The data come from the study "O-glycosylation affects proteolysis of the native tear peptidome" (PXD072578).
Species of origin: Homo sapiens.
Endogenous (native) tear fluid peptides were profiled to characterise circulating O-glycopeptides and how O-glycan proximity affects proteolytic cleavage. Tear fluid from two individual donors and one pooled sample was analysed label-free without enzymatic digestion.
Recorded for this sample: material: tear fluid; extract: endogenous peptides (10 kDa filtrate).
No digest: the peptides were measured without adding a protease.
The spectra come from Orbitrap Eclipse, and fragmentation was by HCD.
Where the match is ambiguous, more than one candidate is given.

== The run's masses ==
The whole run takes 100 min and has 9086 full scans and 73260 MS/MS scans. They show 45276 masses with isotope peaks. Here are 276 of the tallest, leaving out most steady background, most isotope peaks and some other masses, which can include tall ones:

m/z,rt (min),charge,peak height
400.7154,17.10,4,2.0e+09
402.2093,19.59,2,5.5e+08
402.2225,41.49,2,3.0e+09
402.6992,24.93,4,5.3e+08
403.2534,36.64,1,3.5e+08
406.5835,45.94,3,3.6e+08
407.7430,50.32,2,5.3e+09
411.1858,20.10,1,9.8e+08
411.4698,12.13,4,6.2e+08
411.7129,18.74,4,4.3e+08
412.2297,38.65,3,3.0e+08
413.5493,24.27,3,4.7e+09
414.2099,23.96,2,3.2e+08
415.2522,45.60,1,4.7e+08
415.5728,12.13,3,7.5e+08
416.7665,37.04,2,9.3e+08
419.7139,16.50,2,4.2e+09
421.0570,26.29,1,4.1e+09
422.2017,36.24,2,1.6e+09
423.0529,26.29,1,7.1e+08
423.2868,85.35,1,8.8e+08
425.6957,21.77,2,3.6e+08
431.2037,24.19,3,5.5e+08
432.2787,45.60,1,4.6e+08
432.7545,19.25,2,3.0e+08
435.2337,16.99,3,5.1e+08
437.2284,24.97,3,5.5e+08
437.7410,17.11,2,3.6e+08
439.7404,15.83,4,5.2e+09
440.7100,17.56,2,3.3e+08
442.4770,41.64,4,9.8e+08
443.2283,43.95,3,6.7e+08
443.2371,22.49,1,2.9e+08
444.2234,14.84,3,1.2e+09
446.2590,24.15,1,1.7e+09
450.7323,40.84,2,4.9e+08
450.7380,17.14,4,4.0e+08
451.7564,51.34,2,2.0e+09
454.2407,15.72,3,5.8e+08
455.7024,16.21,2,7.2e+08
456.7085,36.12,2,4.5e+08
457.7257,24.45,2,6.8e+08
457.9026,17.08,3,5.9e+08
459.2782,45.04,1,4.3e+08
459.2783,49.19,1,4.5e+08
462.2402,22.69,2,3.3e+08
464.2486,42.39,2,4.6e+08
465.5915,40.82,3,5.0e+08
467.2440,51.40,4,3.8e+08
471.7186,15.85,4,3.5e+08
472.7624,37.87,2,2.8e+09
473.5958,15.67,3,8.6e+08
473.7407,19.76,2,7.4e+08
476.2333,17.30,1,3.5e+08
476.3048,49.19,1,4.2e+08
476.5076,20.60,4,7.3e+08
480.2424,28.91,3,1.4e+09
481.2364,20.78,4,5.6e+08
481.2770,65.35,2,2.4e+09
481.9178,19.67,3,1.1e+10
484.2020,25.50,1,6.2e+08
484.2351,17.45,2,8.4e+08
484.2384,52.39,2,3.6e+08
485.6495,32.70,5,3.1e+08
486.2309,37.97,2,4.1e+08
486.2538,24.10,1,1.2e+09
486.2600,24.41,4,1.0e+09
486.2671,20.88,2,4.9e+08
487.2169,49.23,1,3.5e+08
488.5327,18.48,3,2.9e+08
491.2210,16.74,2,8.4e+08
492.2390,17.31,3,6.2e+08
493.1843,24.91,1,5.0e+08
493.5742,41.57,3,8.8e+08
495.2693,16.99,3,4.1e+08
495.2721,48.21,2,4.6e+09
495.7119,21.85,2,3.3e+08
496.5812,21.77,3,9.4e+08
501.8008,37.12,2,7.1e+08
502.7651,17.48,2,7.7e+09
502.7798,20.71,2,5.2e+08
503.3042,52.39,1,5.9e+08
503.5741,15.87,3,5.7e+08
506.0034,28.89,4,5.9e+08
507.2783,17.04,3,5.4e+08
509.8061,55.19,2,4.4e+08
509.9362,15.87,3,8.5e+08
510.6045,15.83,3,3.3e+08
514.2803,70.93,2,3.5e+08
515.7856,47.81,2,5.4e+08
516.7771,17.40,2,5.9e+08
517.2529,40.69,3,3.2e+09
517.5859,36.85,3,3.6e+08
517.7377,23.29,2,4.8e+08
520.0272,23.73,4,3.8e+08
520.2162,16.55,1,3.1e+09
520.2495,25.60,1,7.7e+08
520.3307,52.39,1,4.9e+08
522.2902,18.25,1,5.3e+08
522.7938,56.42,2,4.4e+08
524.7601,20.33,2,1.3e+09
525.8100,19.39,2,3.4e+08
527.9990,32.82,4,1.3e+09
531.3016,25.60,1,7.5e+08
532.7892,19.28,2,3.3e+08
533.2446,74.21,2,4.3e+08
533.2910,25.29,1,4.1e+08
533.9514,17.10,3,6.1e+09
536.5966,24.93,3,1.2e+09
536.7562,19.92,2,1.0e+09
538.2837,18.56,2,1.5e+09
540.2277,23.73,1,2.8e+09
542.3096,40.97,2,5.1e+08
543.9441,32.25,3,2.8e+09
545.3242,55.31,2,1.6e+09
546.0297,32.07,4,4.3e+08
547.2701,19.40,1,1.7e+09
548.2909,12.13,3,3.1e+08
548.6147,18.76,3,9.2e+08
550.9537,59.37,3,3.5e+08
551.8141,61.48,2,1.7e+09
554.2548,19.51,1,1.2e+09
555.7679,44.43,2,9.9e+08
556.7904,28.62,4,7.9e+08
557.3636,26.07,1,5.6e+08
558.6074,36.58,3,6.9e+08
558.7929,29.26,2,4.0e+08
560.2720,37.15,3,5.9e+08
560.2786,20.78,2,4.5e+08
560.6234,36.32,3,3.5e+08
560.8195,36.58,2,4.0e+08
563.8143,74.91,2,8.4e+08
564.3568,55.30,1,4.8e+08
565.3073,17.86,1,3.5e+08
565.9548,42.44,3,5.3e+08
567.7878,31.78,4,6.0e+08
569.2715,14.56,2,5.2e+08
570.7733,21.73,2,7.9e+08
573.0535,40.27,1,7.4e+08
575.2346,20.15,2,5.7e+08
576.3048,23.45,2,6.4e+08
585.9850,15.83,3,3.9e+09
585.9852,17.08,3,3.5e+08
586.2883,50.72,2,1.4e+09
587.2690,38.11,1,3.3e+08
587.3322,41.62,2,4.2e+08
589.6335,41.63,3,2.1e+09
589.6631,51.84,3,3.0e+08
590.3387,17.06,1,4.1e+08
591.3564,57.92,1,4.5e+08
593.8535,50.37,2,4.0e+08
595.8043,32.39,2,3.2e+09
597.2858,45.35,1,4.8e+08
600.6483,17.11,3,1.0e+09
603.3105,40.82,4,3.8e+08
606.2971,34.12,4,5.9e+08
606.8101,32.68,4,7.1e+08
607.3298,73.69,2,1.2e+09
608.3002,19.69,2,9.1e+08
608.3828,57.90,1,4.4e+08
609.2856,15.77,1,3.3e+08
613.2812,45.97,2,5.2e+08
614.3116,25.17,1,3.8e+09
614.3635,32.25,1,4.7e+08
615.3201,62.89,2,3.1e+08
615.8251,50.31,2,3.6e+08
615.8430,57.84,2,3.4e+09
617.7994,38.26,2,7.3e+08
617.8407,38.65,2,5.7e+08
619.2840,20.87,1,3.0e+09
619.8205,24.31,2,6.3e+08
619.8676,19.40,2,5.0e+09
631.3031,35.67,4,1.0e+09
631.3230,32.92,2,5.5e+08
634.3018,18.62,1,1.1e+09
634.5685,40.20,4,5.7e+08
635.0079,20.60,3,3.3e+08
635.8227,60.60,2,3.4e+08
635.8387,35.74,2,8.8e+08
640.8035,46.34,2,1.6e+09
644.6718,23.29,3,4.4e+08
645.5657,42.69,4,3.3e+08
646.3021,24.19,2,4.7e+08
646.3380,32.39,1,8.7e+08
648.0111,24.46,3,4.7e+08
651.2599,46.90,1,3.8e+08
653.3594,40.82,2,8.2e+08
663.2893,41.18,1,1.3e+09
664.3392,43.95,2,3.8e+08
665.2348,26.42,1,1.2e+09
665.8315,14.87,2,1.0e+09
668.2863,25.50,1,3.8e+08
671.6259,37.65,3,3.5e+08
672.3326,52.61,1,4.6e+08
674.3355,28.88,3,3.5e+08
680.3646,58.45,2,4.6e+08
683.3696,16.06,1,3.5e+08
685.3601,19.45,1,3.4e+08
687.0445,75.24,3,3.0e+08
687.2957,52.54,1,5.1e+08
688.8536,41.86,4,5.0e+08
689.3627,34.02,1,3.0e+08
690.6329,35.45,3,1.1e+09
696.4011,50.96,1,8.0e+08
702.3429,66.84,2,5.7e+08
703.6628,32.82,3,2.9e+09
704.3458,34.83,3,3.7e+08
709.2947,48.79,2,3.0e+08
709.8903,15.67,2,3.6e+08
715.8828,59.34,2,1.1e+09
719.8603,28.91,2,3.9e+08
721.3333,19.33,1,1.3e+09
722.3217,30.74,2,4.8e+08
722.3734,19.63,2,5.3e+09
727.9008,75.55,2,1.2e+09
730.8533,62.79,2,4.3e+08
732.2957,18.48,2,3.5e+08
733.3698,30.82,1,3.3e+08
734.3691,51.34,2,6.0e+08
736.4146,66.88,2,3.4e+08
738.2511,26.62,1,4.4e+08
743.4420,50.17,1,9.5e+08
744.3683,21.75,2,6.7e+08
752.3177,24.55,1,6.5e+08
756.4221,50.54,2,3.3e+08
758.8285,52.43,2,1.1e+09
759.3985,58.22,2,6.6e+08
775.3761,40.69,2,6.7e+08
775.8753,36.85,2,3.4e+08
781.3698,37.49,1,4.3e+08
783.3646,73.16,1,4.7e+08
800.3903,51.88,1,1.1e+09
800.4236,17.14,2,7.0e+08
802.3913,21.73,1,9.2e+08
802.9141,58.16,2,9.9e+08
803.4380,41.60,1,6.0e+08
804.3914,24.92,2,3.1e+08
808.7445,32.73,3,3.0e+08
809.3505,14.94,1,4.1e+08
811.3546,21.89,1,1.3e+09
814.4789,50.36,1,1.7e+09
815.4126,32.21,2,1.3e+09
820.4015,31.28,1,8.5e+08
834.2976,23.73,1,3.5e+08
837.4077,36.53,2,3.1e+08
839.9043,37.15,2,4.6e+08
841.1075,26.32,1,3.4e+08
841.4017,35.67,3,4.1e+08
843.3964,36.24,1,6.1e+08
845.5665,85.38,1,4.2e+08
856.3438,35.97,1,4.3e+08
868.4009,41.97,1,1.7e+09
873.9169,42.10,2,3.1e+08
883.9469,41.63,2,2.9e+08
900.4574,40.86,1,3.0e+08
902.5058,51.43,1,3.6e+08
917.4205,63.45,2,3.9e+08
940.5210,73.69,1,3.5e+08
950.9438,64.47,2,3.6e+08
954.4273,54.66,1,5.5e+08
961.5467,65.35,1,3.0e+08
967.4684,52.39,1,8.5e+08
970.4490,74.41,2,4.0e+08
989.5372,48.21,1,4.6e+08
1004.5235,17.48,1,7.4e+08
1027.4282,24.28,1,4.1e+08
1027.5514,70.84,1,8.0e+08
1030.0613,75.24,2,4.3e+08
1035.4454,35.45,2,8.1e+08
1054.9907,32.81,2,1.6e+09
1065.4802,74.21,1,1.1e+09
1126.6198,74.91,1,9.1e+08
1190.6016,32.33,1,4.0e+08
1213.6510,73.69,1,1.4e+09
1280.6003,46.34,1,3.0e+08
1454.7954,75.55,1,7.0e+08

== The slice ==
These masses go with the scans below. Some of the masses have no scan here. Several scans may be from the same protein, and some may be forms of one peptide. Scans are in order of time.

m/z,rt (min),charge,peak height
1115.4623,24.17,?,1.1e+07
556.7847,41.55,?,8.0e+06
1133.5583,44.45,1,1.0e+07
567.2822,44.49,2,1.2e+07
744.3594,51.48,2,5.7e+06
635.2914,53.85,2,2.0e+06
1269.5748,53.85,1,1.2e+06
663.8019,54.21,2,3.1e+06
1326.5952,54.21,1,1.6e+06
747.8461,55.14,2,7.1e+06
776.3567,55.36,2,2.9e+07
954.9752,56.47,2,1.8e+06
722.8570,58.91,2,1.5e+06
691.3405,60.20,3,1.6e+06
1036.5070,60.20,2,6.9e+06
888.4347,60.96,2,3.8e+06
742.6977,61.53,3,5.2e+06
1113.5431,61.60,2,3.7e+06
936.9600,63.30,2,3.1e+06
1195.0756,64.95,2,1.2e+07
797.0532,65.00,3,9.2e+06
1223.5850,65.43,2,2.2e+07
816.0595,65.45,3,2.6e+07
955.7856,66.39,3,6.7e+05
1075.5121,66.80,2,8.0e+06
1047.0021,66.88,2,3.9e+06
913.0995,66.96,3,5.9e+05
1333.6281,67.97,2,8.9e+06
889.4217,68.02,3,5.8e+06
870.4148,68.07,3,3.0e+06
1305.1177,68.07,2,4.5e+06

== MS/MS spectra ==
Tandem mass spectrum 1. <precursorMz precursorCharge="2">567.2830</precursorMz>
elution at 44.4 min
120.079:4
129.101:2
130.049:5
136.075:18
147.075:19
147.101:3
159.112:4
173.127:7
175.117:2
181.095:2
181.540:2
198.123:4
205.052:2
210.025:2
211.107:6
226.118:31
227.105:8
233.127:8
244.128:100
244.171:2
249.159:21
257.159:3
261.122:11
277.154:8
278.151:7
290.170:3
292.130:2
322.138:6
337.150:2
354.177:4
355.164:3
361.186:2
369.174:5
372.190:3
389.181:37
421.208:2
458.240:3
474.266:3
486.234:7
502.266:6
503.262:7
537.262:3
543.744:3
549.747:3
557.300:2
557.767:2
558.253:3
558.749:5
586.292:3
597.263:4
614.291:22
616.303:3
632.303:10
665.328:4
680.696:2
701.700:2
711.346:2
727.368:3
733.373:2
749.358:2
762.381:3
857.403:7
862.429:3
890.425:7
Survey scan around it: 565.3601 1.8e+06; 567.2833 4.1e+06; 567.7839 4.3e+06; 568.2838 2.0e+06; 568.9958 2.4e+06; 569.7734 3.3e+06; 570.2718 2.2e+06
Interpretation: LYPQPYQPQ (prob. 99%)
Marked peaks: y2 (244.13); YPQ internal (389.18); y2-18 (226.12); PQPYQ internal (614.29); a2 (249.16); y1 (147.08); immonium Y (136.08); YP internal (261.12); y5 (632.30); y2-17 (227.11); b2 (277.15); YP-28 internal (233.13); YPQP internal (486.23); y7 (857.40); b7 (890.43); b4 (502.27); y1-17 (130.05); y3-18 (354.18); b6 (762.38); y3-17 (355.16); a4 (474.27); y3 (372.19); PQPYQP internal (711.35); YQ internal (292.13)

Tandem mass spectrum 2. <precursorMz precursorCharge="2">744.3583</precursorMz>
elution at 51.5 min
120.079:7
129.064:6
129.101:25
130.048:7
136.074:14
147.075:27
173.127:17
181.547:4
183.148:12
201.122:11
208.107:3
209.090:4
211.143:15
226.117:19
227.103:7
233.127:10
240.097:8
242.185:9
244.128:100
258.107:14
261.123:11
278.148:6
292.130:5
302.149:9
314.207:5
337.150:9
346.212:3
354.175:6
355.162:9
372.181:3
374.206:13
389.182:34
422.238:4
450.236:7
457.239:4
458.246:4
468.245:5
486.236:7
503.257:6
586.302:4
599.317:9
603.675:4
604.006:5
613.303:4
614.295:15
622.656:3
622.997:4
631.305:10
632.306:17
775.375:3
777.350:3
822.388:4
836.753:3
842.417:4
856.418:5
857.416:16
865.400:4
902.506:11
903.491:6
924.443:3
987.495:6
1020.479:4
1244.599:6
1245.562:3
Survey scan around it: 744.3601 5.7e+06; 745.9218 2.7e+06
Compared with scan 1, the neutral mass is about 354.15 Da heavier. The peaks in common include scan 1's y1, y2, y3, y5 and y7. Shifted by that mass: that scan's b2 to 631.31 (b5 here), b4 to 856.42 (b7 here), b7 to 1244.60 (b10 here).
Interpretation: EQPLYPQPYQPQ (prob. 99%)
Marked peaks: y2 (244.13); YPQ internal (389.18); y1 (147.08); y2-18 (226.12); y5 (632.31); y7 (857.42); PL internal (211.14); PQPYQ internal (614.30); b2 (258.11); immonium Y (136.07); PLY internal (374.21); PL-28 internal (183.15); YP internal (261.12); b5 (631.31); YP-28 internal (233.13); PLYPQ internal (599.32); b3 (355.16); b3-18 (337.15); b2-18 (240.10); b4-18 (450.24); y1-17 (130.05); YPQP internal (486.24); y2-17 (227.10); y3-18 (354.18); b10 (1244.60); y1-18 (129.06); b4 (468.25); YQ internal (292.13); b7 (856.42); y8 (1020.48); b5-18 (613.30); y3 (372.18)

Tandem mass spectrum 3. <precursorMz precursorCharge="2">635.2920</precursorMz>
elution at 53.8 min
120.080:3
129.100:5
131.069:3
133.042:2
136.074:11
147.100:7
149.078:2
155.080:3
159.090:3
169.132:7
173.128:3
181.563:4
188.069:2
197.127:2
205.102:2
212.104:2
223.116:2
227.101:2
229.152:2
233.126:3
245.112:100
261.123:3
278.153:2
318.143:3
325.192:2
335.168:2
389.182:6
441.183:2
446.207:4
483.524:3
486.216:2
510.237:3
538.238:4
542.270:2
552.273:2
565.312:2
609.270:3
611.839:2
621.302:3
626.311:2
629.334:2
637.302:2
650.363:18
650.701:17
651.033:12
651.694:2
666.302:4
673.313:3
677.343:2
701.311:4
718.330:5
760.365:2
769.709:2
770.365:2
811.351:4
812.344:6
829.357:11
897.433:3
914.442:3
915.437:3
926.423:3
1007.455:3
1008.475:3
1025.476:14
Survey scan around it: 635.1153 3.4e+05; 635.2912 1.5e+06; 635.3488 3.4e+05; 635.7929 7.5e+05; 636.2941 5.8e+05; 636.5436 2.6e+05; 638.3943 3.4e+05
Interpretation: YGYGPYQPVPE (prob. 85%)
Marked peaks: y2 (245.11); b9 (1025.48); immonium Y (136.07); b7 (829.36); b7-17 (812.34); b5 (538.24); GPYQ internal (446.21); b7-18 (811.35); b6 (701.31); b9-18 (1007.46); b9-17 (1008.48); a5 (510.24); b8 (926.42); b4 (441.18); y2-18 (227.10); y5-17 (552.27); QPV internal (325.19)

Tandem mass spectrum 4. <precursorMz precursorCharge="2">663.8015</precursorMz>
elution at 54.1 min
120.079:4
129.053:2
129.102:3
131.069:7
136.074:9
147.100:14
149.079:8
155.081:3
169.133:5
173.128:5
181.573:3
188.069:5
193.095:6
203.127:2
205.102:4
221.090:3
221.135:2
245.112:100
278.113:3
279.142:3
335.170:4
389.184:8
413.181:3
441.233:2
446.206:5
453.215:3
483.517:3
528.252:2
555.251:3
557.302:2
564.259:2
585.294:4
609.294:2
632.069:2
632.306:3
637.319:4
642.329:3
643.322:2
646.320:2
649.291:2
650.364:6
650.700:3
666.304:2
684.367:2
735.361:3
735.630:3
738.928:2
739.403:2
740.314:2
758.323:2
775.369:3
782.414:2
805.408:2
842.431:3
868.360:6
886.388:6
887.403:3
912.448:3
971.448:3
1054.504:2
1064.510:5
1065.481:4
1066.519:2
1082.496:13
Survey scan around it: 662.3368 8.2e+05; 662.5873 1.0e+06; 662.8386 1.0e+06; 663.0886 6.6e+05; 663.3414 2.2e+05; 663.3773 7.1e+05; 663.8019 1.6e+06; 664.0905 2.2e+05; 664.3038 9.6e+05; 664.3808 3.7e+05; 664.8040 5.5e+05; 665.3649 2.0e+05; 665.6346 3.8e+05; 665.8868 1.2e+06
Compared with scan 3, this peptide measures about 57.02 Da heavier. The peaks in common include that scan's y2. Moved by the same mass: scan 3's b6 to 758.32 (b7 here), b7 to 886.39 (b8 here), b9 to 1082.50 (b10 here).
Interpretation: GYGYGPYQPVPE (prob. 90%)
Marked peaks: y2 (245.11); b10 (1082.50); immonium Y (136.07); PYQ internal (389.18); b8 (886.39); a2 (193.10); b8-18 (868.36); GPYQ internal (446.21); b10-17 (1065.48); b3 (278.11); b2 (221.09); GP internal (155.08); a10 (1054.50); b7 (758.32); y4 (441.23); b7-18 (740.31)

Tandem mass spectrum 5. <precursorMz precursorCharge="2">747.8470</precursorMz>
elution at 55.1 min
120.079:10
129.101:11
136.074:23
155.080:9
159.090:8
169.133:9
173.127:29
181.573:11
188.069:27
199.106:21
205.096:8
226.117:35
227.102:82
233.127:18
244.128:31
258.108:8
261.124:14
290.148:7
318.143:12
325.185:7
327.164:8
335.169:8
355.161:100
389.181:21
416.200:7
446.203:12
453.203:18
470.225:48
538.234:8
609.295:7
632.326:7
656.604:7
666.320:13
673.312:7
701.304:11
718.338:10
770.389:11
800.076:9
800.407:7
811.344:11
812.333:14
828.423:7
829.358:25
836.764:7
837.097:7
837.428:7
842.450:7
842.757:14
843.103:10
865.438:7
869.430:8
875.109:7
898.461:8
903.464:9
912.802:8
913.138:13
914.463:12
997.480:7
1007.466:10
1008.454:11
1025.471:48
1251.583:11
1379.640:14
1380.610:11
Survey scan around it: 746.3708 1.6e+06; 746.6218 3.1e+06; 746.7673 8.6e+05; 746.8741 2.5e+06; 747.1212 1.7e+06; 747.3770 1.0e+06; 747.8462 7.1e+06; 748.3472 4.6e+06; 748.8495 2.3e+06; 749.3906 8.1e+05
Relative to scan 3, the neutral mass is about 225.11 Da heavier. Shared peaks include that scan's b5, b6, b7 and b9. Shifted by that mass: that scan's y2 to 470.23 (y4 here).
Interpretation: YGYGPYQPVPEQP (prob. 99%)
Marked peaks: y3-18 (355.16); y2-17 (227.10); y4 (470.23); b9 (1025.47); y2 (244.13); b7 (829.36); immonium Y (136.07); y4-17 (453.20); b12 (1379.64); PY internal (261.12); b7-17 (812.33); b11 (1251.58); b7-18 (811.34); b6 (701.30); b9-17 (1008.45); b9-18 (1007.47); b5 (538.23); a9 (997.48)

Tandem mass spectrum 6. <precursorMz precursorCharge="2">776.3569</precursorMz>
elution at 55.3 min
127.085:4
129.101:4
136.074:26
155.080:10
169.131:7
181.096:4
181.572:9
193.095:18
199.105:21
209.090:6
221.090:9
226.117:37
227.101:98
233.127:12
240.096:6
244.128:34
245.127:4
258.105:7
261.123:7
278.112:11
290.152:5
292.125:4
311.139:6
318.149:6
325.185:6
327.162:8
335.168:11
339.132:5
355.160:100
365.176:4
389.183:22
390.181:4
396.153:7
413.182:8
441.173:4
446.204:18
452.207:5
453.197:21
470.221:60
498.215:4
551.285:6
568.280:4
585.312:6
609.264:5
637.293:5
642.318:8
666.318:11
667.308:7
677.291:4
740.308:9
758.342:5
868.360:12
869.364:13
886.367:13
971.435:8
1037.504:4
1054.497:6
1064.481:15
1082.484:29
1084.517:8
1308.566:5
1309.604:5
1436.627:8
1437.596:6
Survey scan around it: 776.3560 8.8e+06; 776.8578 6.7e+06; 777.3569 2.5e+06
Relative to scan 5, the neutral mass is about 57.02 Da heavier. Shared peaks include scan 5's y2 and y4. Moved by the same mass: scan 5's b7 to 886.37 (b8 here), b9 to 1082.48 (b10 here).
Interpretation: GYGYGPYQPVPEQP (prob. 99%)
Marked peaks: y3-18 (355.16); y2-17 (227.10); y4 (470.22); y2-18 (226.12); y2 (244.13); b10 (1082.48); immonium Y (136.07); y4-17 (453.20); a2 (193.10); b10-18 (1064.48); b8 (886.37); b8-18 13C (869.36); PY-28 internal (233.13); b8-18 (868.36); b3 (278.11); GP internal (155.08); b2 (221.09); a4 (413.18); b13 (1436.63); PY internal (261.12); EQ internal (258.11); QPV internal (325.19); EQ-18 internal (240.10); a10 (1054.50); y4-18 (452.21); b12 (1308.57); YQ internal (292.13); b4 (441.17); GP-28 internal (127.09)

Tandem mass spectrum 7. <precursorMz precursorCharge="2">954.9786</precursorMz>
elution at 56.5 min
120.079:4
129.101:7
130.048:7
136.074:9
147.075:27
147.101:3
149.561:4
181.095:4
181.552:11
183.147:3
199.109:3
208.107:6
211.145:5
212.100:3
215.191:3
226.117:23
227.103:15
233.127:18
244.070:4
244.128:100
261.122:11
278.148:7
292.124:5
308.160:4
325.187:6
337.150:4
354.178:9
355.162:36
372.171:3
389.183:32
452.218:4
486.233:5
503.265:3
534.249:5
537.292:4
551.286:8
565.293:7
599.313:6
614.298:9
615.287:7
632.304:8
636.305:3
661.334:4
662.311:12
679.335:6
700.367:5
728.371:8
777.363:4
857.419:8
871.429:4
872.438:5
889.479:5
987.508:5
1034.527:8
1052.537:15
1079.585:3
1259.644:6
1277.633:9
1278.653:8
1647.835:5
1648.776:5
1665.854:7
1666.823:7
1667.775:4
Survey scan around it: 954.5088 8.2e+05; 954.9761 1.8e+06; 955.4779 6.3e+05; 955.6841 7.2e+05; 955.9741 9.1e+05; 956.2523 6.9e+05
Against scan 2, this peptide measures about 421.24 Da heavier. Recurring here: scan 2's y1, y2, y5 and y7. Shifted by that mass: that scan's b2 to 679.34 (b6 here), b4 to 889.48 (b8 here), b5 to 1052.54 (b9 here), b7 to 1277.63 (b11 here), b10 to 1665.85 (b14 here).
Interpretation: QPVPEQPLYPQPYQPQ (prob. 99%)
Marked peaks: y2 (244.13); y3-17 (355.16); YPQ internal (389.18); y1 (147.08); b2 (226.12); YP-28 internal (233.13); b9 (1052.54); y2-17 (227.10); b6-17 (662.31); YP internal (261.12); b11 (1277.63); y3-18 (354.18); immonium Y (136.07); y5 (632.30); b5 (551.29); b9-18 (1034.53); y7 (857.42); y1-17 (130.05); PEQPL internal (565.29); b14 (1665.85); y14-17 (1666.82); y5-17 (615.29); b2-18 (208.11); b11-18 (1259.64); b6 (679.34); b3 (325.19); b8-17 (872.44); YPQP internal (486.23); PL internal (211.15); b14-18 (1647.84); b8 (889.48); b14-17 (1648.78); b5-17 (534.25); b6-18 (661.33); b3-17 (308.16); PL-28 internal (183.15)

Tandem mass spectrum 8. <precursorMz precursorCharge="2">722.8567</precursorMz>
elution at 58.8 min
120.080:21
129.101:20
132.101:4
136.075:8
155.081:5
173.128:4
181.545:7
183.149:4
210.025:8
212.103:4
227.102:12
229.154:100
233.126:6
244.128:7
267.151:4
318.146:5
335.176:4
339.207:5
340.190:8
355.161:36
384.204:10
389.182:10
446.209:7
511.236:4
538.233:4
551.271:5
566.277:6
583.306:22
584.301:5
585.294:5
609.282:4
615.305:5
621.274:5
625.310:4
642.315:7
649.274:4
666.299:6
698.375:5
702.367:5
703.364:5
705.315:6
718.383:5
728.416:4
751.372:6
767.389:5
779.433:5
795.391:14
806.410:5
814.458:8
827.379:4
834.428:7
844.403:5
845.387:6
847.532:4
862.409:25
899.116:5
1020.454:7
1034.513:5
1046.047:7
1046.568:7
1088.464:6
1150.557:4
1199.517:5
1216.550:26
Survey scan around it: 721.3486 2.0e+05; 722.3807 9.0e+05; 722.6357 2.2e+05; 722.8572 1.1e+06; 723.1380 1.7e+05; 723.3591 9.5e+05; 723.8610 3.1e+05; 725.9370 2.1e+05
Interpretation: GYGPYQPVPEQPL (prob. 90%)
Marked peaks: y2 (229.15); PEQ internal (355.16); b11 (1216.55); b8 (862.41); y5 (583.31); PE internal (227.10); PYQ internal (389.18); immonium Y (136.08); y3-17 (340.19); b8-17 (845.39); b6 (666.30); y5-17 (566.28); y7 (779.43); b11-17 (1199.52); b8-18 (844.40); GP internal (155.08); YGP internal (318.15); b6-17 (649.27); y10-17 (1150.56); b5 (538.23); y1 (132.10)

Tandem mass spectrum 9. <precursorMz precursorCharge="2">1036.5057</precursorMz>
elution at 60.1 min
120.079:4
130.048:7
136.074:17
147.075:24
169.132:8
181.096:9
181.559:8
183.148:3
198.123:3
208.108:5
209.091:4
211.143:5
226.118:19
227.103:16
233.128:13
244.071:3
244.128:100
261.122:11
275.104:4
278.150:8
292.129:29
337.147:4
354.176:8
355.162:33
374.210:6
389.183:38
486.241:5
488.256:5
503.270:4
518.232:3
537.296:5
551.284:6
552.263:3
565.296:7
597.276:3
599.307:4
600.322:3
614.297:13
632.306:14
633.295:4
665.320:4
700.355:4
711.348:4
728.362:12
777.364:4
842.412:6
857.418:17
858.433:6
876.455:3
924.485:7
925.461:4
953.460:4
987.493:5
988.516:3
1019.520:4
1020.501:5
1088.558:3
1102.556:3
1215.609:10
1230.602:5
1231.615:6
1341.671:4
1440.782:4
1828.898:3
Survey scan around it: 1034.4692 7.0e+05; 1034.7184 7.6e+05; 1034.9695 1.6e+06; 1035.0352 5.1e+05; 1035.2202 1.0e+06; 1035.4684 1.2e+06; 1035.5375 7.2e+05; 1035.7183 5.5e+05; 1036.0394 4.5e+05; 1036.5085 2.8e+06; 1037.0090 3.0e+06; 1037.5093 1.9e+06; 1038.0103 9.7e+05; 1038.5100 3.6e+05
Against scan 7, this peptide measures about 163.05 Da heavier. Shared peaks include that scan's y1, y2, y5 and y7. Shifted by that mass: scan 7's b9 to 1215.61 (b10 here), b14 to 1828.90 (b15 here).
Interpretation: YQPVPEQPLYPQPYQPQ (prob. 99%)
Marked peaks: y2 (244.13); b3 (389.18); y3-17 (355.16); b2 (292.13); y1 (147.08); y2-18 (226.12); y7 (857.42); immonium Y (136.07); y2-17 (227.10); y5 (632.31); YP-28 internal (233.13); PQPYQ internal (614.30); PEQPLY internal (728.36); YP internal (261.12); b10 (1215.61); y3-18 (354.18); y1-17 (130.05); PEQPL internal (565.30); PLY internal (374.21); PVPEQ internal (551.28); b7 (842.41); b4 (488.26); PL internal (211.14); PQPYQP internal (711.35); b2-17 (275.10); PL-28 internal (183.15); b15 (1828.90); y4-17 (518.23)

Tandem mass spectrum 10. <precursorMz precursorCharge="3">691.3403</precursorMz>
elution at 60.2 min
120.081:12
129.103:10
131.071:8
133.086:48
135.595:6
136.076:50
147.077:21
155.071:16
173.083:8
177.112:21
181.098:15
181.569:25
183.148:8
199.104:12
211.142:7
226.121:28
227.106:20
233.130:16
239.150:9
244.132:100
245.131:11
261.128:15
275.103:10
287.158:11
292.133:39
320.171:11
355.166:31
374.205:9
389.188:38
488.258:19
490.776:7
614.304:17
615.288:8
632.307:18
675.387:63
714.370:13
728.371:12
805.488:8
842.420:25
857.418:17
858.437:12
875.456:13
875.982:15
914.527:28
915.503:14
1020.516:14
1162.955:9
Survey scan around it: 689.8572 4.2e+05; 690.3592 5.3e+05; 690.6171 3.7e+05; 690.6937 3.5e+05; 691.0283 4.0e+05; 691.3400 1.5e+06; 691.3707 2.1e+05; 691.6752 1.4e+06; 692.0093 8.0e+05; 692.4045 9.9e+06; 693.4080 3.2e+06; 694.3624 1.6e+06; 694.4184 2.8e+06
The same neutral mass as scan 9, at another charge and at about the same time. Recurring here: scan 9's b2, b3, b4, b7, y1, y2, y5 and y7.
Interpretation: YQPVPEQPLYPQPYQPQ (prob. 99%)
Marked peaks: y2 (244.13); immonium Y (136.08); b2 (292.13); b3 (389.19); y3-17 (355.17); y2-18 (226.12); b7 (842.42); y1 (147.08); y2-17 (227.11); b4 (488.26); y5 (632.31); PQPYQ internal (614.30); y7 (857.42); YP-28 internal (233.13); YP internal (261.13); PEQPLY internal (728.37); b2-17 (275.10); y5-17 (615.29)

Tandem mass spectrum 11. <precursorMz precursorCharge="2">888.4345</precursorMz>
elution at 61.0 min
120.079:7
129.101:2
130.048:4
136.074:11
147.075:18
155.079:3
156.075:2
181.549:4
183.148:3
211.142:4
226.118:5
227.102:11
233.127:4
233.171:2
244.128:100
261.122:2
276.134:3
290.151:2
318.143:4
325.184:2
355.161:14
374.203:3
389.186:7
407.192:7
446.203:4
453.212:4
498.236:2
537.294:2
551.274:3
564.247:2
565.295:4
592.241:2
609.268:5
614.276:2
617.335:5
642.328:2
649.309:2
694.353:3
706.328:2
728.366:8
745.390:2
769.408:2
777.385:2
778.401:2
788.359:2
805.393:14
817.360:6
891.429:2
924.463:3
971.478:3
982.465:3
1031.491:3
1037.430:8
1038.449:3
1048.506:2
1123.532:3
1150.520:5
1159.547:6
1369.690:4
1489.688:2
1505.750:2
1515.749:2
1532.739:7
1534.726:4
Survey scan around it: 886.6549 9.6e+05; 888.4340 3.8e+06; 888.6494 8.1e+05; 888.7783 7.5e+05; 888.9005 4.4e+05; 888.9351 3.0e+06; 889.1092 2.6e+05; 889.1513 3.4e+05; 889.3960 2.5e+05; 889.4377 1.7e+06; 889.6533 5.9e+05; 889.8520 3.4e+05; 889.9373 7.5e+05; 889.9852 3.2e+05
Interpretation: YGPYQPVPEQPLYPQ (prob. 99%)
Marked peaks: y2 (244.13); y1 (147.08); PEQ internal (355.16); b7 (805.39); y2-17 (227.10); immonium Y (136.07); y6-17 (728.37); b13 (1532.74); y3-18 (389.19); y3 (407.19); b10 (1159.55); y2-18 (226.12); y5 (617.34); b5 (609.27); y1-17 (130.05); b3 (318.14); PY-28 internal (233.13); b12 (1369.69); GPYQ internal (446.20); y8 (971.48); b9 (1031.49); y6 (745.39); b5-17 (592.24); PY internal (261.12); b7-17 (788.36); a3 (290.15); b6 (706.33)

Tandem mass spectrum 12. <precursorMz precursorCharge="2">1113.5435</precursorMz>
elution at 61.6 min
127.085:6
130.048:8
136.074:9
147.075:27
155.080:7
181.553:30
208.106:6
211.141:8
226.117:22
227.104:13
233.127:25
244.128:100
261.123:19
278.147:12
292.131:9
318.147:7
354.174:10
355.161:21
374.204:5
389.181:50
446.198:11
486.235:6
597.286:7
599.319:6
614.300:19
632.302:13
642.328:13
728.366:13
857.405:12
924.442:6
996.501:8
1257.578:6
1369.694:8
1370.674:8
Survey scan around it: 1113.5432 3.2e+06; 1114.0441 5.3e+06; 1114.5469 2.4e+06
Compared with scan 10, this peptide measures about 154.07 Da heavier. Shared peaks include scan 10's y1, y2, y5 and y7. Moved by the same mass: scan 10's b2 to 446.20 (b4 here), b4 to 642.33 (b6 here).
Interpretation: GPYQPVPEQPLYPQPYQPQ (prob. 90%)
Marked peaks: y2 (244.13); PYQ internal (389.18); y1 (147.08); PY-28 internal (233.13); y2-18 (226.12); y3-17 (355.16); PY internal (261.12); y5 (632.30); b6 (642.33); y2-17 (227.10); y7 (857.41); b4 (446.20); y3-18 (354.17); immonium Y (136.07); b12 (1369.69); y1-17 (130.05); PL internal (211.14); b3 (318.15); b2 (155.08); PYQP internal (486.24); PLYPQ internal (599.32); a2 (127.09); PLY internal (374.20)

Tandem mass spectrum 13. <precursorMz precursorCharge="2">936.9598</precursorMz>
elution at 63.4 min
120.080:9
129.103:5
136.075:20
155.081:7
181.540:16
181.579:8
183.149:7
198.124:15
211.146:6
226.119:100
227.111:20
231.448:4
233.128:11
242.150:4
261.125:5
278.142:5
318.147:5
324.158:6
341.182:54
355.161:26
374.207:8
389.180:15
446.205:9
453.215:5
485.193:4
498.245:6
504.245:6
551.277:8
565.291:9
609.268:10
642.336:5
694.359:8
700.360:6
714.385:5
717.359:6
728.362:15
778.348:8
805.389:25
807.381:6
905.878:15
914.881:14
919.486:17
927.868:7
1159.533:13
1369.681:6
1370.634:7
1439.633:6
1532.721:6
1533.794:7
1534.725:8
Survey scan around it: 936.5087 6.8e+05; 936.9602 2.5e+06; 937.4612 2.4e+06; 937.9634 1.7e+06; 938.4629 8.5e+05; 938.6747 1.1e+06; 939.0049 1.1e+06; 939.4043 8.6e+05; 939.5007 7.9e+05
Relative to scan 11, this peptide measures about 97.05 Da heavier. Recurring here: that scan's b3, b5, b7, b10, b12 and b13. Shifted by that mass: scan 11's y2 to 341.18 (y3 here), y3 to 504.25 (y4 here), y5 to 714.39 (y6 here).
Interpretation: YGPYQPVPEQPLYPQP (prob. 90%)
Marked peaks: y2-18 (226.12); y3 (341.18); PEQ internal (355.16); b7 (805.39); immonium Y (136.08); PEQPLY internal (728.36); PYQ internal (389.18); b10 (1159.53); b5 (609.27); GPYQ internal (446.21); PLY internal (374.21); b13 (1532.72); y4 (504.25); b12 (1369.68); y3-17 (324.16); b3 (318.15); y6 (714.39)

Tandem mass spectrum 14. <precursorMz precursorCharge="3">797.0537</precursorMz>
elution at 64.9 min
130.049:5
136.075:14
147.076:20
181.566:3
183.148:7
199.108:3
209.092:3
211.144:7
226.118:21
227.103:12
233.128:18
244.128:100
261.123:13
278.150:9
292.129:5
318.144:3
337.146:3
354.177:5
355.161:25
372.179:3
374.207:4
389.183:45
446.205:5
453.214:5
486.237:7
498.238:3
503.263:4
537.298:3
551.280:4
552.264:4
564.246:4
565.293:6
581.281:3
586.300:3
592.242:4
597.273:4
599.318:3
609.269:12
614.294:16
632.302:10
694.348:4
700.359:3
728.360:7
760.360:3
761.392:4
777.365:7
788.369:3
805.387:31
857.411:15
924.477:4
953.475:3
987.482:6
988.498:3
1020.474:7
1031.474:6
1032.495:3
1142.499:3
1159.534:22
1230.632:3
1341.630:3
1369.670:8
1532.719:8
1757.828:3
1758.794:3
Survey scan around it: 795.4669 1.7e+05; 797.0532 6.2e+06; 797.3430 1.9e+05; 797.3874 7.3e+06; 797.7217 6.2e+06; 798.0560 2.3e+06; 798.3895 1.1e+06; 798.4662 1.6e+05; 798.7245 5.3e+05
Compared with scan 12, this peptide measures about 163.07 Da heavier. Shared peaks include scan 12's y1, y2, y5 and y7. Moved by the same mass: that scan's b2 to 318.14 (b3 here), b4 to 609.27 (b5 here), b6 to 805.39 (b7 here).
Interpretation: YGPYQPVPEQPLYPQPYQPQ (prob. 98%)
Marked peaks: y2 (244.13); PYQ internal (389.18); b7 (805.39); y3-17 (355.16); b10 (1159.53); y2-18 (226.12); y1 (147.08); PY-28 internal (233.13); PQPYQ internal (614.29); y7 (857.41); immonium Y (136.08); PY internal (261.12); y2-17 (227.10); b5 (609.27); y5 (632.30); b13 (1532.72); b12 (1369.67); PL-28 internal (183.15); y8 (1020.47); PL internal (211.14); PEQPLY internal (728.36); PEQPL internal (565.29); b9 (1031.47); y3-18 (354.18); GPYQ internal (446.21); y1-17 (130.05); YQ internal (292.13); PVPEQ internal (551.28); PLY internal (374.21); b5-17 (592.24); y11-17 (1341.63); b10-17 (1142.50); y6 (760.36); PLYPQ internal (599.32); b3 (318.14); b15 (1757.83)

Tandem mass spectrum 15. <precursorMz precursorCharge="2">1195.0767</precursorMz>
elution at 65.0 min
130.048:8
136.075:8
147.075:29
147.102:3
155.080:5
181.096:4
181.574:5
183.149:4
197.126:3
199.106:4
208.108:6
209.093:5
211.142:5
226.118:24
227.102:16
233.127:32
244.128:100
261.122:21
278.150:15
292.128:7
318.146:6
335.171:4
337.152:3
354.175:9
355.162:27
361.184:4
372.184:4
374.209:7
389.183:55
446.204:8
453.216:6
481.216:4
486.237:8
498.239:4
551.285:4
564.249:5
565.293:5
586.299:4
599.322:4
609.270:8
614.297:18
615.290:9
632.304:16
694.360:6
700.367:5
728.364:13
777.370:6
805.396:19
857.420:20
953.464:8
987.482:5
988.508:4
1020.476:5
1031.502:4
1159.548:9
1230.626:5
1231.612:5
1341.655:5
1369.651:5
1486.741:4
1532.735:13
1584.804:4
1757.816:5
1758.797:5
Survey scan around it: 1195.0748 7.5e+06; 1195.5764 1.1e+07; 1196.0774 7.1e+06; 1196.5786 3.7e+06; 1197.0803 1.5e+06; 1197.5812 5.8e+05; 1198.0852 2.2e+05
Same neutral mass as scan 14, at another charge and at about the same time. Recurring here: that scan's b10, b12, b13, y1, y2, y5, y7 and y8.
Interpretation: YGPYQPVPEQPLYPQPYQPQ (prob. 99%)
Marked peaks: y2 (244.13); PYQ internal (389.18); PY-28 internal (233.13); y1 (147.08); y3-17 (355.16); y2-18 (226.12); PY internal (261.12); y7 (857.42); b7 (805.40); PQPYQ internal (614.30); y5 (632.30); y2-17 (227.10); b13 (1532.74); PEQPLY internal (728.36); b10 (1159.55); y1-17 (130.05); immonium Y (136.08); b5 (609.27); GPYQ internal (446.20); PYQP internal (486.24); YQ internal (292.13); PLY internal (374.21); a4 (453.22); b3 (318.15); y11-17 (1341.66); y10 (1230.63); b12 (1369.65); y8 (1020.48); GP internal (155.08); y3 (372.18); b9 (1031.50); PVPEQ internal (551.29); b4 (481.22); PLYPQ internal (599.32)

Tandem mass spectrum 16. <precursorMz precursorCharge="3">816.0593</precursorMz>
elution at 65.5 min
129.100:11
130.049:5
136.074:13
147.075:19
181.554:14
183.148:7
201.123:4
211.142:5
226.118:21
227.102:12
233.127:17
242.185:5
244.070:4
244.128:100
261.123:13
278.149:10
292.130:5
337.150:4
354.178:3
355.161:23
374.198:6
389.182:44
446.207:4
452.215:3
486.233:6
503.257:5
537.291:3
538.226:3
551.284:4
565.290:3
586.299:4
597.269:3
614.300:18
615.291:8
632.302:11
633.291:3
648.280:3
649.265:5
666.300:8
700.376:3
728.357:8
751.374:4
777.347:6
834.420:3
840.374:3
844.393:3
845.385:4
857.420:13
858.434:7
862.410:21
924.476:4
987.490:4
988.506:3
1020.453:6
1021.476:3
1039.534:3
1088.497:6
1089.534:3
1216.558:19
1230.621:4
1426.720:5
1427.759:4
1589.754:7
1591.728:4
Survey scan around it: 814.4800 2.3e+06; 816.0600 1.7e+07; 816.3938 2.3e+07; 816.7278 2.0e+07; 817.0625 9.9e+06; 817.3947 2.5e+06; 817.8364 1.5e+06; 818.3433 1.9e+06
Compared with scan 14, this peptide measures about 57.02 Da heavier. The peaks in common include that scan's y1, y2, y5 and y7. Moved by the same mass: scan 14's b5 to 666.30 (b6 here), b7 to 862.41 (b8 here), b9 to 1088.50 (b10 here), b10 to 1216.56 (b11 here), b13 to 1589.75 (b14 here).
Interpretation: GYGPYQPVPEQPLYPQPYQPQ (prob. 99%)
Marked peaks: y2 (244.13); PYQ internal (389.18); y3-17 (355.16); b8 (862.41); y2-18 (226.12); y1 (147.08); b11 (1216.56); PY-28 internal (233.13); PY internal (261.12); y7 (857.42); immonium Y (136.07); y2-17 (227.10); y5 (632.30); b6 (666.30); PEQPLY internal (728.36); b14 (1589.75); PL-28 internal (183.15); PYQP internal (486.23); b10 (1088.50); YQ internal (292.13); y1-17 (130.05); b6-17 (649.27); PL internal (211.14); b13 (1426.72); b8-17 (845.39); y10 (1230.62); PVPEQ internal (551.28); PEQP internal (452.22); b8-18 (844.39); b6-18 (648.28); y3-18 (354.18); b5 (538.23); y7-17 (840.37)

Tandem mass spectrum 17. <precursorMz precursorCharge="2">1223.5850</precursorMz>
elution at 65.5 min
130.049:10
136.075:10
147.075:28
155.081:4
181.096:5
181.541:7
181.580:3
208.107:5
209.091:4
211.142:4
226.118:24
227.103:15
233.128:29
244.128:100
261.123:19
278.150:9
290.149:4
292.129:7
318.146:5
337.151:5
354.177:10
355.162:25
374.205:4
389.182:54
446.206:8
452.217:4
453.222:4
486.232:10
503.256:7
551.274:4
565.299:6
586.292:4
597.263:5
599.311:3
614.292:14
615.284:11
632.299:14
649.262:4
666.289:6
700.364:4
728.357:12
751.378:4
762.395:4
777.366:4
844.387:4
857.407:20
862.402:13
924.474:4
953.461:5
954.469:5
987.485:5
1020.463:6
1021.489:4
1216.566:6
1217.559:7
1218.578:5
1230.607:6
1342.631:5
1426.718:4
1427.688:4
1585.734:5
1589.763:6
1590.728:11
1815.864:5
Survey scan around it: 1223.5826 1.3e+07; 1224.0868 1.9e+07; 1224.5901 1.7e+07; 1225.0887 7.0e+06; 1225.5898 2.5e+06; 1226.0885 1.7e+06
Same neutral mass as scan 16, at another charge and at about the same time. Shared peaks include that scan's b11, b13, b14, y1, y2, y5, y7 and y10.
Interpretation: GYGPYQPVPEQPLYPQPYQPQ (prob. 90%)
Marked peaks: y2 (244.13); PYQ internal (389.18); PY-28 internal (233.13); y1 (147.08); y3-17 (355.16); y2-18 (226.12); y7 (857.41); PY internal (261.12); y2-17 (227.10); y5 (632.30); PQPYQ internal (614.29); b8 (862.40); PEQPLY internal (728.36); y5-17 (615.28); y3-18 (354.18); y1-17 (130.05); immonium Y (136.08); PYQP internal (486.23); b11 13C (1217.56); YQ internal (292.13); b14 (1589.76); y8 (1020.46); y10 (1230.61); b11 (1216.57); b6 (666.29); PL internal (211.14); GP internal (155.08); PLY internal (374.21); b6-17 (649.26); b8-18 (844.39); b13 (1426.72); PLYPQ internal (599.31)

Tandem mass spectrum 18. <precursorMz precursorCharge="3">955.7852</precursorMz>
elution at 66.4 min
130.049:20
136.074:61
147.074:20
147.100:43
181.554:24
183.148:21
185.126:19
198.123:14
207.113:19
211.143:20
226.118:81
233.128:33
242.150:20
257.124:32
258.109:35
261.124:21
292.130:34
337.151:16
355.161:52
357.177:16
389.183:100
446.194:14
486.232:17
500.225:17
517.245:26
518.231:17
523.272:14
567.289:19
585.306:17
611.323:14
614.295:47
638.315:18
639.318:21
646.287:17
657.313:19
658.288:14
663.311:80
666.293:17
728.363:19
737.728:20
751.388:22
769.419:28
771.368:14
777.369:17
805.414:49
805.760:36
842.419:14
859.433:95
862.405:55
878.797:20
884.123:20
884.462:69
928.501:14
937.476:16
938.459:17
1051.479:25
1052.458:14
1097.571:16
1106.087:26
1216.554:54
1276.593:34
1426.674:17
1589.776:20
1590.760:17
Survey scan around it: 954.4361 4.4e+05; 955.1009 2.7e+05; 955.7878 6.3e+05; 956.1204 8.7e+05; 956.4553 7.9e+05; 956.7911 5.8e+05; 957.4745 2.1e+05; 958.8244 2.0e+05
Relative to scan 16, this peptide measures about 419.18 Da heavier. The peaks in common include scan 16's b6, b8, b11, b14 and y1. Moved by the same mass: scan 16's y2 to 663.31 (y5 here), y5 to 1051.48 (y8 here), y7 to 1276.59 (y10 here).
Interpretation: GYGPYQPVPEQPLYPQPYQPQYQQ (prob. 90%)
Marked peaks: PYQ internal (389.18); y5 (663.31); immonium Y (136.07); b8 (862.41); b11 (1216.55); PEQ internal (355.16); PQPYQ internal (614.30); y2-17 (258.11); y10 (1276.59); y2-18 (257.12); y8 (1051.48); b14 (1589.78); y1-17 (130.05); y1 (147.07); PEQPLY internal (728.36); y5-17 (646.29); b6 (666.29); b13 (1426.67); PYQP internal (486.23); PEQ-18 internal (337.15)

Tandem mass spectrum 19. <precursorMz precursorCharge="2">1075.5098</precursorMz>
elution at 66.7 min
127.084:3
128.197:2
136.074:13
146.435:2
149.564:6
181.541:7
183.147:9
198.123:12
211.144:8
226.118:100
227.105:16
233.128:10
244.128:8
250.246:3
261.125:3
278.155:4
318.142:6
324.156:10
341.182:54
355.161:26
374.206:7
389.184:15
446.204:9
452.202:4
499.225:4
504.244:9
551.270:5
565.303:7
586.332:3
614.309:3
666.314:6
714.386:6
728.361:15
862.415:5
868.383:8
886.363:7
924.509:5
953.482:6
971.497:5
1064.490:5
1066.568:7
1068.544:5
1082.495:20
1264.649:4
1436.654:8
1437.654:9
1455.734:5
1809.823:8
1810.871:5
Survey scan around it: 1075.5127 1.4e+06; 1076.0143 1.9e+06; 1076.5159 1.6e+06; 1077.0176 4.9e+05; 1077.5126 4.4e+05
Against scan 13, the neutral mass is about 277.10 Da heavier. Recurring here: scan 13's y3, y4 and y6. Moved by the same mass: that scan's b5 to 886.36 (b8 here), b7 to 1082.50 (b10 here), b10 to 1436.65 (b13 here), b13 to 1809.82 (b16 here).
Interpretation: GYGYGPYQPVPEQPLYPQP (prob. 90%)
Marked peaks: y2-18 (226.12); y3 (341.18); PEQ internal (355.16); b10 (1082.50); y2-17 (227.11); PYQ internal (389.18); PEQPLY internal (728.36); immonium Y (136.07); y3-17 (324.16); y4 (504.24); GPYQ internal (446.20); b13 13C (1437.65); y2 (244.13); b16 (1809.82); b13 (1436.65); b8 (886.36); PLY internal (374.21); y6 (714.39); y8-18 (953.48); YGP internal (318.14); y8 (971.50); b10-18 (1064.49); y9 (1068.54); y11 (1264.65)

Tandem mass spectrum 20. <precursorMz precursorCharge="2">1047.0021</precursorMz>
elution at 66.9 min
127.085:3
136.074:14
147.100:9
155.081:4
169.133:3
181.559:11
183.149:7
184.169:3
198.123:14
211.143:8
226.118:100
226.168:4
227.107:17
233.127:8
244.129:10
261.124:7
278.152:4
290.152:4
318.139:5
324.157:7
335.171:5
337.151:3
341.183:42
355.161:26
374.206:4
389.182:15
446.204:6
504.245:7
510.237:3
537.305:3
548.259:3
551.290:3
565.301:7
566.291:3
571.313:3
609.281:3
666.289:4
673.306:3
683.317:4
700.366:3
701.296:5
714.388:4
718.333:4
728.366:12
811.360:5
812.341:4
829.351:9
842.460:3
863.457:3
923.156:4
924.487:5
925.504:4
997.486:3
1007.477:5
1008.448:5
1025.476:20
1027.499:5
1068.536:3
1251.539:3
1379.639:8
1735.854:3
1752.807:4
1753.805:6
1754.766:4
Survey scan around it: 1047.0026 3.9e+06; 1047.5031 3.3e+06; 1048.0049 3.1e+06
Compared with scan 19, this peptide measures about 57.02 Da lighter. Recurring here: that scan's y2, y3, y4, y6 and y9. Moved by the same mass: scan 19's b8 to 829.35 (b7 here), b10 to 1025.48 (b9 here), b13 to 1379.64 (b12 here), b16 to 1752.81 (b15 here).
Interpretation: YGYGPYQPVPEQPLYPQP (prob. 90%)
Marked peaks: y2-18 (226.12); y3 (341.18); PEQ internal (355.16); b9 (1025.48); y2-17 (227.11); PYQ internal (389.18); immonium Y (136.07); PEQPLY internal (728.37); y2 (244.13); b7 (829.35); b12 (1379.64); y4 (504.25); y3-17 (324.16); PEQPL internal (565.30); GPYQ internal (446.20); b15 13C (1753.81); b9-17 (1008.45); b6 (701.30); b9-18 (1007.48); y6 (714.39); b15 (1752.81); PLY internal (374.21); a9 (997.49); y9 (1068.54); PEQ-18 internal (337.15)

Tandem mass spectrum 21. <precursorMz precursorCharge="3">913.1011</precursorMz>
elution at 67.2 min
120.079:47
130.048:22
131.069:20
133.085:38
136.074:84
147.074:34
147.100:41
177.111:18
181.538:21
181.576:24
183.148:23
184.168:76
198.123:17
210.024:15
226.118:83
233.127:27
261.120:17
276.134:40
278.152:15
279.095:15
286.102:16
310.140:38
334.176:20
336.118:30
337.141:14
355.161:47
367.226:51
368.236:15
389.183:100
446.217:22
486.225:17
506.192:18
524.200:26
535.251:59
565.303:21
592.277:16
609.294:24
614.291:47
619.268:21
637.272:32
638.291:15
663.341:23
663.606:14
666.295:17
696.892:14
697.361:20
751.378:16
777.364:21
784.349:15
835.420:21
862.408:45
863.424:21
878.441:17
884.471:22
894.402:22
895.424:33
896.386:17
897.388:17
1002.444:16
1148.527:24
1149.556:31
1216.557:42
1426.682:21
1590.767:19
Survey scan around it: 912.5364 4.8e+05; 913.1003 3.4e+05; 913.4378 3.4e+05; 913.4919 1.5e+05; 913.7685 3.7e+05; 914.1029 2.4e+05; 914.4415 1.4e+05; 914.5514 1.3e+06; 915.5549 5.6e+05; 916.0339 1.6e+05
Relative to scan 18, this peptide measures about 128.05 Da lighter. The peaks in common include scan 18's b6, b8, b11, b13 and y1. Shifted by that mass: that scan's y5 to 535.25 (y4 here), y10 to 1148.53 (y9 here).
Interpretation: GYGPYQPVPEQPLYPQPYQPQYQ (prob. 90%)
Marked peaks: PYQ internal (389.18); immonium Y (136.07); y4 (535.25); PQPYQ internal (614.29); PEQ internal (355.16); b8 (862.41); b11 (1216.56); y2 (310.14); y1 (147.07); y9 (1148.53); y1-17 (130.05); b13 (1426.68); b6 (666.30); a6 (638.29)

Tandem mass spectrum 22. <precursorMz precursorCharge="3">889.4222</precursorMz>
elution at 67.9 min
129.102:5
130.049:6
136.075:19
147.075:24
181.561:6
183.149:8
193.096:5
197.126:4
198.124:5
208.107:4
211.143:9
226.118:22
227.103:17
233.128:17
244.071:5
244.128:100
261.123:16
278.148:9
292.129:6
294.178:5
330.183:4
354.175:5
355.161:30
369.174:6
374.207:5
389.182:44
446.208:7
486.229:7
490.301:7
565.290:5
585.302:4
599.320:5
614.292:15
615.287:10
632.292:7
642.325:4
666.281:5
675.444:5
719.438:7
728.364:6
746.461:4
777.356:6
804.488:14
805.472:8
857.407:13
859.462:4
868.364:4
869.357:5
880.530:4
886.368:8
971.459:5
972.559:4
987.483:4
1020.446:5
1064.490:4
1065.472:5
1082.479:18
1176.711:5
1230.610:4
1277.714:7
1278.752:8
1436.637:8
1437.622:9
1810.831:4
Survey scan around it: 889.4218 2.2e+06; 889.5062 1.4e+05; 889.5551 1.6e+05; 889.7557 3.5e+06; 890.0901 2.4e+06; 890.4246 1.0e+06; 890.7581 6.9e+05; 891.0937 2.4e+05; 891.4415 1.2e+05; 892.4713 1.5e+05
Compared with scan 16, the neutral mass is about 220.09 Da heavier. Recurring here: scan 16's y1, y2, y5, y7 and y10. Shifted by that mass: that scan's b8 to 1082.48 (b10 here), b11 to 1436.64 (b13 here).
Interpretation: GYGYGPYQPVPEQPLYPQPYQPQ (prob. 90%)
Marked peaks: y2 (244.13); PYQ internal (389.18); y3-17 (355.16); y1 (147.08); y2-18 (226.12); immonium Y (136.08); b10 (1082.48); PY-28 internal (233.13); y2-17 (227.10); PY internal (261.12); PQPYQ internal (614.29); y7 (857.41); PL internal (211.14); b13 (1436.64); b8 (886.37); PL-28 internal (183.15); y5 (632.29); PYQP internal (486.23); YQ internal (292.13); y1-17 (130.05); PVP internal (294.18); b10-17 (1065.47); a2 (193.10); PLY internal (374.21); y3-18 (354.18); PEQPL internal (565.29); b8-18 (868.36); PV internal (197.13); b10-18 (1064.49); PYQPV internal (585.30); y10 (1230.61)

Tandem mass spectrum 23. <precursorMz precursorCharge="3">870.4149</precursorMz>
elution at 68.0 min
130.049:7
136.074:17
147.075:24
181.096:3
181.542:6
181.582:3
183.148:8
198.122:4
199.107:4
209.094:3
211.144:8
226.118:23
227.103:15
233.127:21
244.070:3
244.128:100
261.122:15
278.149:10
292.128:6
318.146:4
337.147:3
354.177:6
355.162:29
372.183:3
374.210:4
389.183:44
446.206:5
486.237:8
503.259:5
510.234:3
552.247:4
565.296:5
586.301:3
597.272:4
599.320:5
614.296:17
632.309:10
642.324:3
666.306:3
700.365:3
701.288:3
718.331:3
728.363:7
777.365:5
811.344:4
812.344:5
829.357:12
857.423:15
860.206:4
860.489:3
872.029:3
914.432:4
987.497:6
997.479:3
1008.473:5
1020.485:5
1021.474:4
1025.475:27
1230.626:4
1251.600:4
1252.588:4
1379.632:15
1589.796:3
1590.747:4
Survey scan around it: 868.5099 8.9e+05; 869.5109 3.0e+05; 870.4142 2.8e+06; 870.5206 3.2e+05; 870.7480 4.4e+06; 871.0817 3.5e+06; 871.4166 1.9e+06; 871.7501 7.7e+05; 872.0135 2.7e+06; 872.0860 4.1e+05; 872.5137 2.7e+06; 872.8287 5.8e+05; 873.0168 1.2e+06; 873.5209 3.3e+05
Relative to scan 22, this peptide measures about 57.02 Da lighter. The peaks in common include that scan's y1, y2, y7 and y10. Moved by the same mass: that scan's b8 to 829.36 (b7 here), b10 to 1025.48 (b9 here), b13 to 1379.63 (b12 here).
Interpretation: YGYGPYQPVPEQPLYPQPYQPQ (prob. 90%)
Marked peaks: y2 (244.13); PYQ internal (389.18); y3-17 (355.16); b9 (1025.48); y1 (147.08); y2-18 (226.12); PY-28 internal (233.13); PQPYQ internal (614.30); immonium Y (136.07); y2-17 (227.10); PY internal (261.12); b12 (1379.63); y7 (857.42); b7 (829.36); y5 (632.31); PL-28 internal (183.15); PYQP internal (486.24); PL internal (211.14); PEQPLY internal (728.36); y1-17 (130.05); y3-18 (354.18); YQ internal (292.13); y8 (1020.49); PEQPL internal (565.30); PLYPQ internal (599.32); GPYQ internal (446.21); PLY internal (374.21); b7-18 (811.34); YGP internal (318.15); y10 (1230.63); b6 (701.29); y3 (372.18); a9 (997.48)

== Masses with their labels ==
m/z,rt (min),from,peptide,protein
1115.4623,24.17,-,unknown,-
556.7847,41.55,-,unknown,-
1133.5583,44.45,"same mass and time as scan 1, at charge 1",LYPQPYQPQ,STATH
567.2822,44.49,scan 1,LYPQPYQPQ,STATH
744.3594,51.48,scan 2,EQPLYPQPYQPQ,STATH
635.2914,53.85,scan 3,YGYGPYQPVPE,STATH
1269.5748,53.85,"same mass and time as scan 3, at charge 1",YGYGPYQPVPE,STATH
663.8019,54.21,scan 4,GYGYGPYQPVPE,STATH
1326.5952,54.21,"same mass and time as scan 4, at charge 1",GYGYGPYQPVPE,STATH
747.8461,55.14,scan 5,YGYGPYQPVPEQP,STATH
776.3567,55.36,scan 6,GYGYGPYQPVPEQP,STATH
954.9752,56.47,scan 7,QPVPEQPLYPQPYQPQ,STATH
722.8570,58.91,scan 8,GYGPYQPVPEQPL,STATH
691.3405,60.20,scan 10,YQPVPEQPLYPQPYQPQ,STATH
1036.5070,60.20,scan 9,YQPVPEQPLYPQPYQPQ,STATH
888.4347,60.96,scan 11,YGPYQPVPEQPLYPQ,STATH
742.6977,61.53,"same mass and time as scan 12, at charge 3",GPYQPVPEQPLYPQPYQPQ,STATH
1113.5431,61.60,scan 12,GPYQPVPEQPLYPQPYQPQ,STATH
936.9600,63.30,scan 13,YGPYQPVPEQPLYPQP,STATH
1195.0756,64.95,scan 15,YGPYQPVPEQPLYPQPYQPQ,STATH
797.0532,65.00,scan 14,YGPYQPVPEQPLYPQPYQPQ,STATH
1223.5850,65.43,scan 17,GYGPYQPVPEQPLYPQPYQPQ,STATH
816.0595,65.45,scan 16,GYGPYQPVPEQPLYPQPYQPQ,STATH
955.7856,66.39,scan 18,GYGPYQPVPEQPLYPQPYQPQYQQ,STATH
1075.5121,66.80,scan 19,GYGYGPYQPVPEQPLYPQP,STATH
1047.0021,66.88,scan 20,YGYGPYQPVPEQPLYPQP,STATH
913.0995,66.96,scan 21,GYGPYQPVPEQPLYPQPYQPQYQ,STATH
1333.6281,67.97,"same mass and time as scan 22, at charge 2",GYGYGPYQPVPEQPLYPQPYQPQ,STATH
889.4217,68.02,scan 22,GYGYGPYQPVPEQPLYPQPYQPQ,STATH
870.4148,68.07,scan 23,YGYGPYQPVPEQPLYPQPYQPQ,STATH
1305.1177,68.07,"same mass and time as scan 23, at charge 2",YGYGPYQPVPEQPLYPQPYQPQ,STATH

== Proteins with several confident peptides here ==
- Scans 1, 2, 3, 4, 5, 6, 7, 8, 9, 10, 11, 12, 13, 14, 15, 16, 17, 18, 19, 20, 21, 22 and 23: 20 peptides of Statherin (STATH, P02808). These scans cover residues 34-59 of its 62 residues.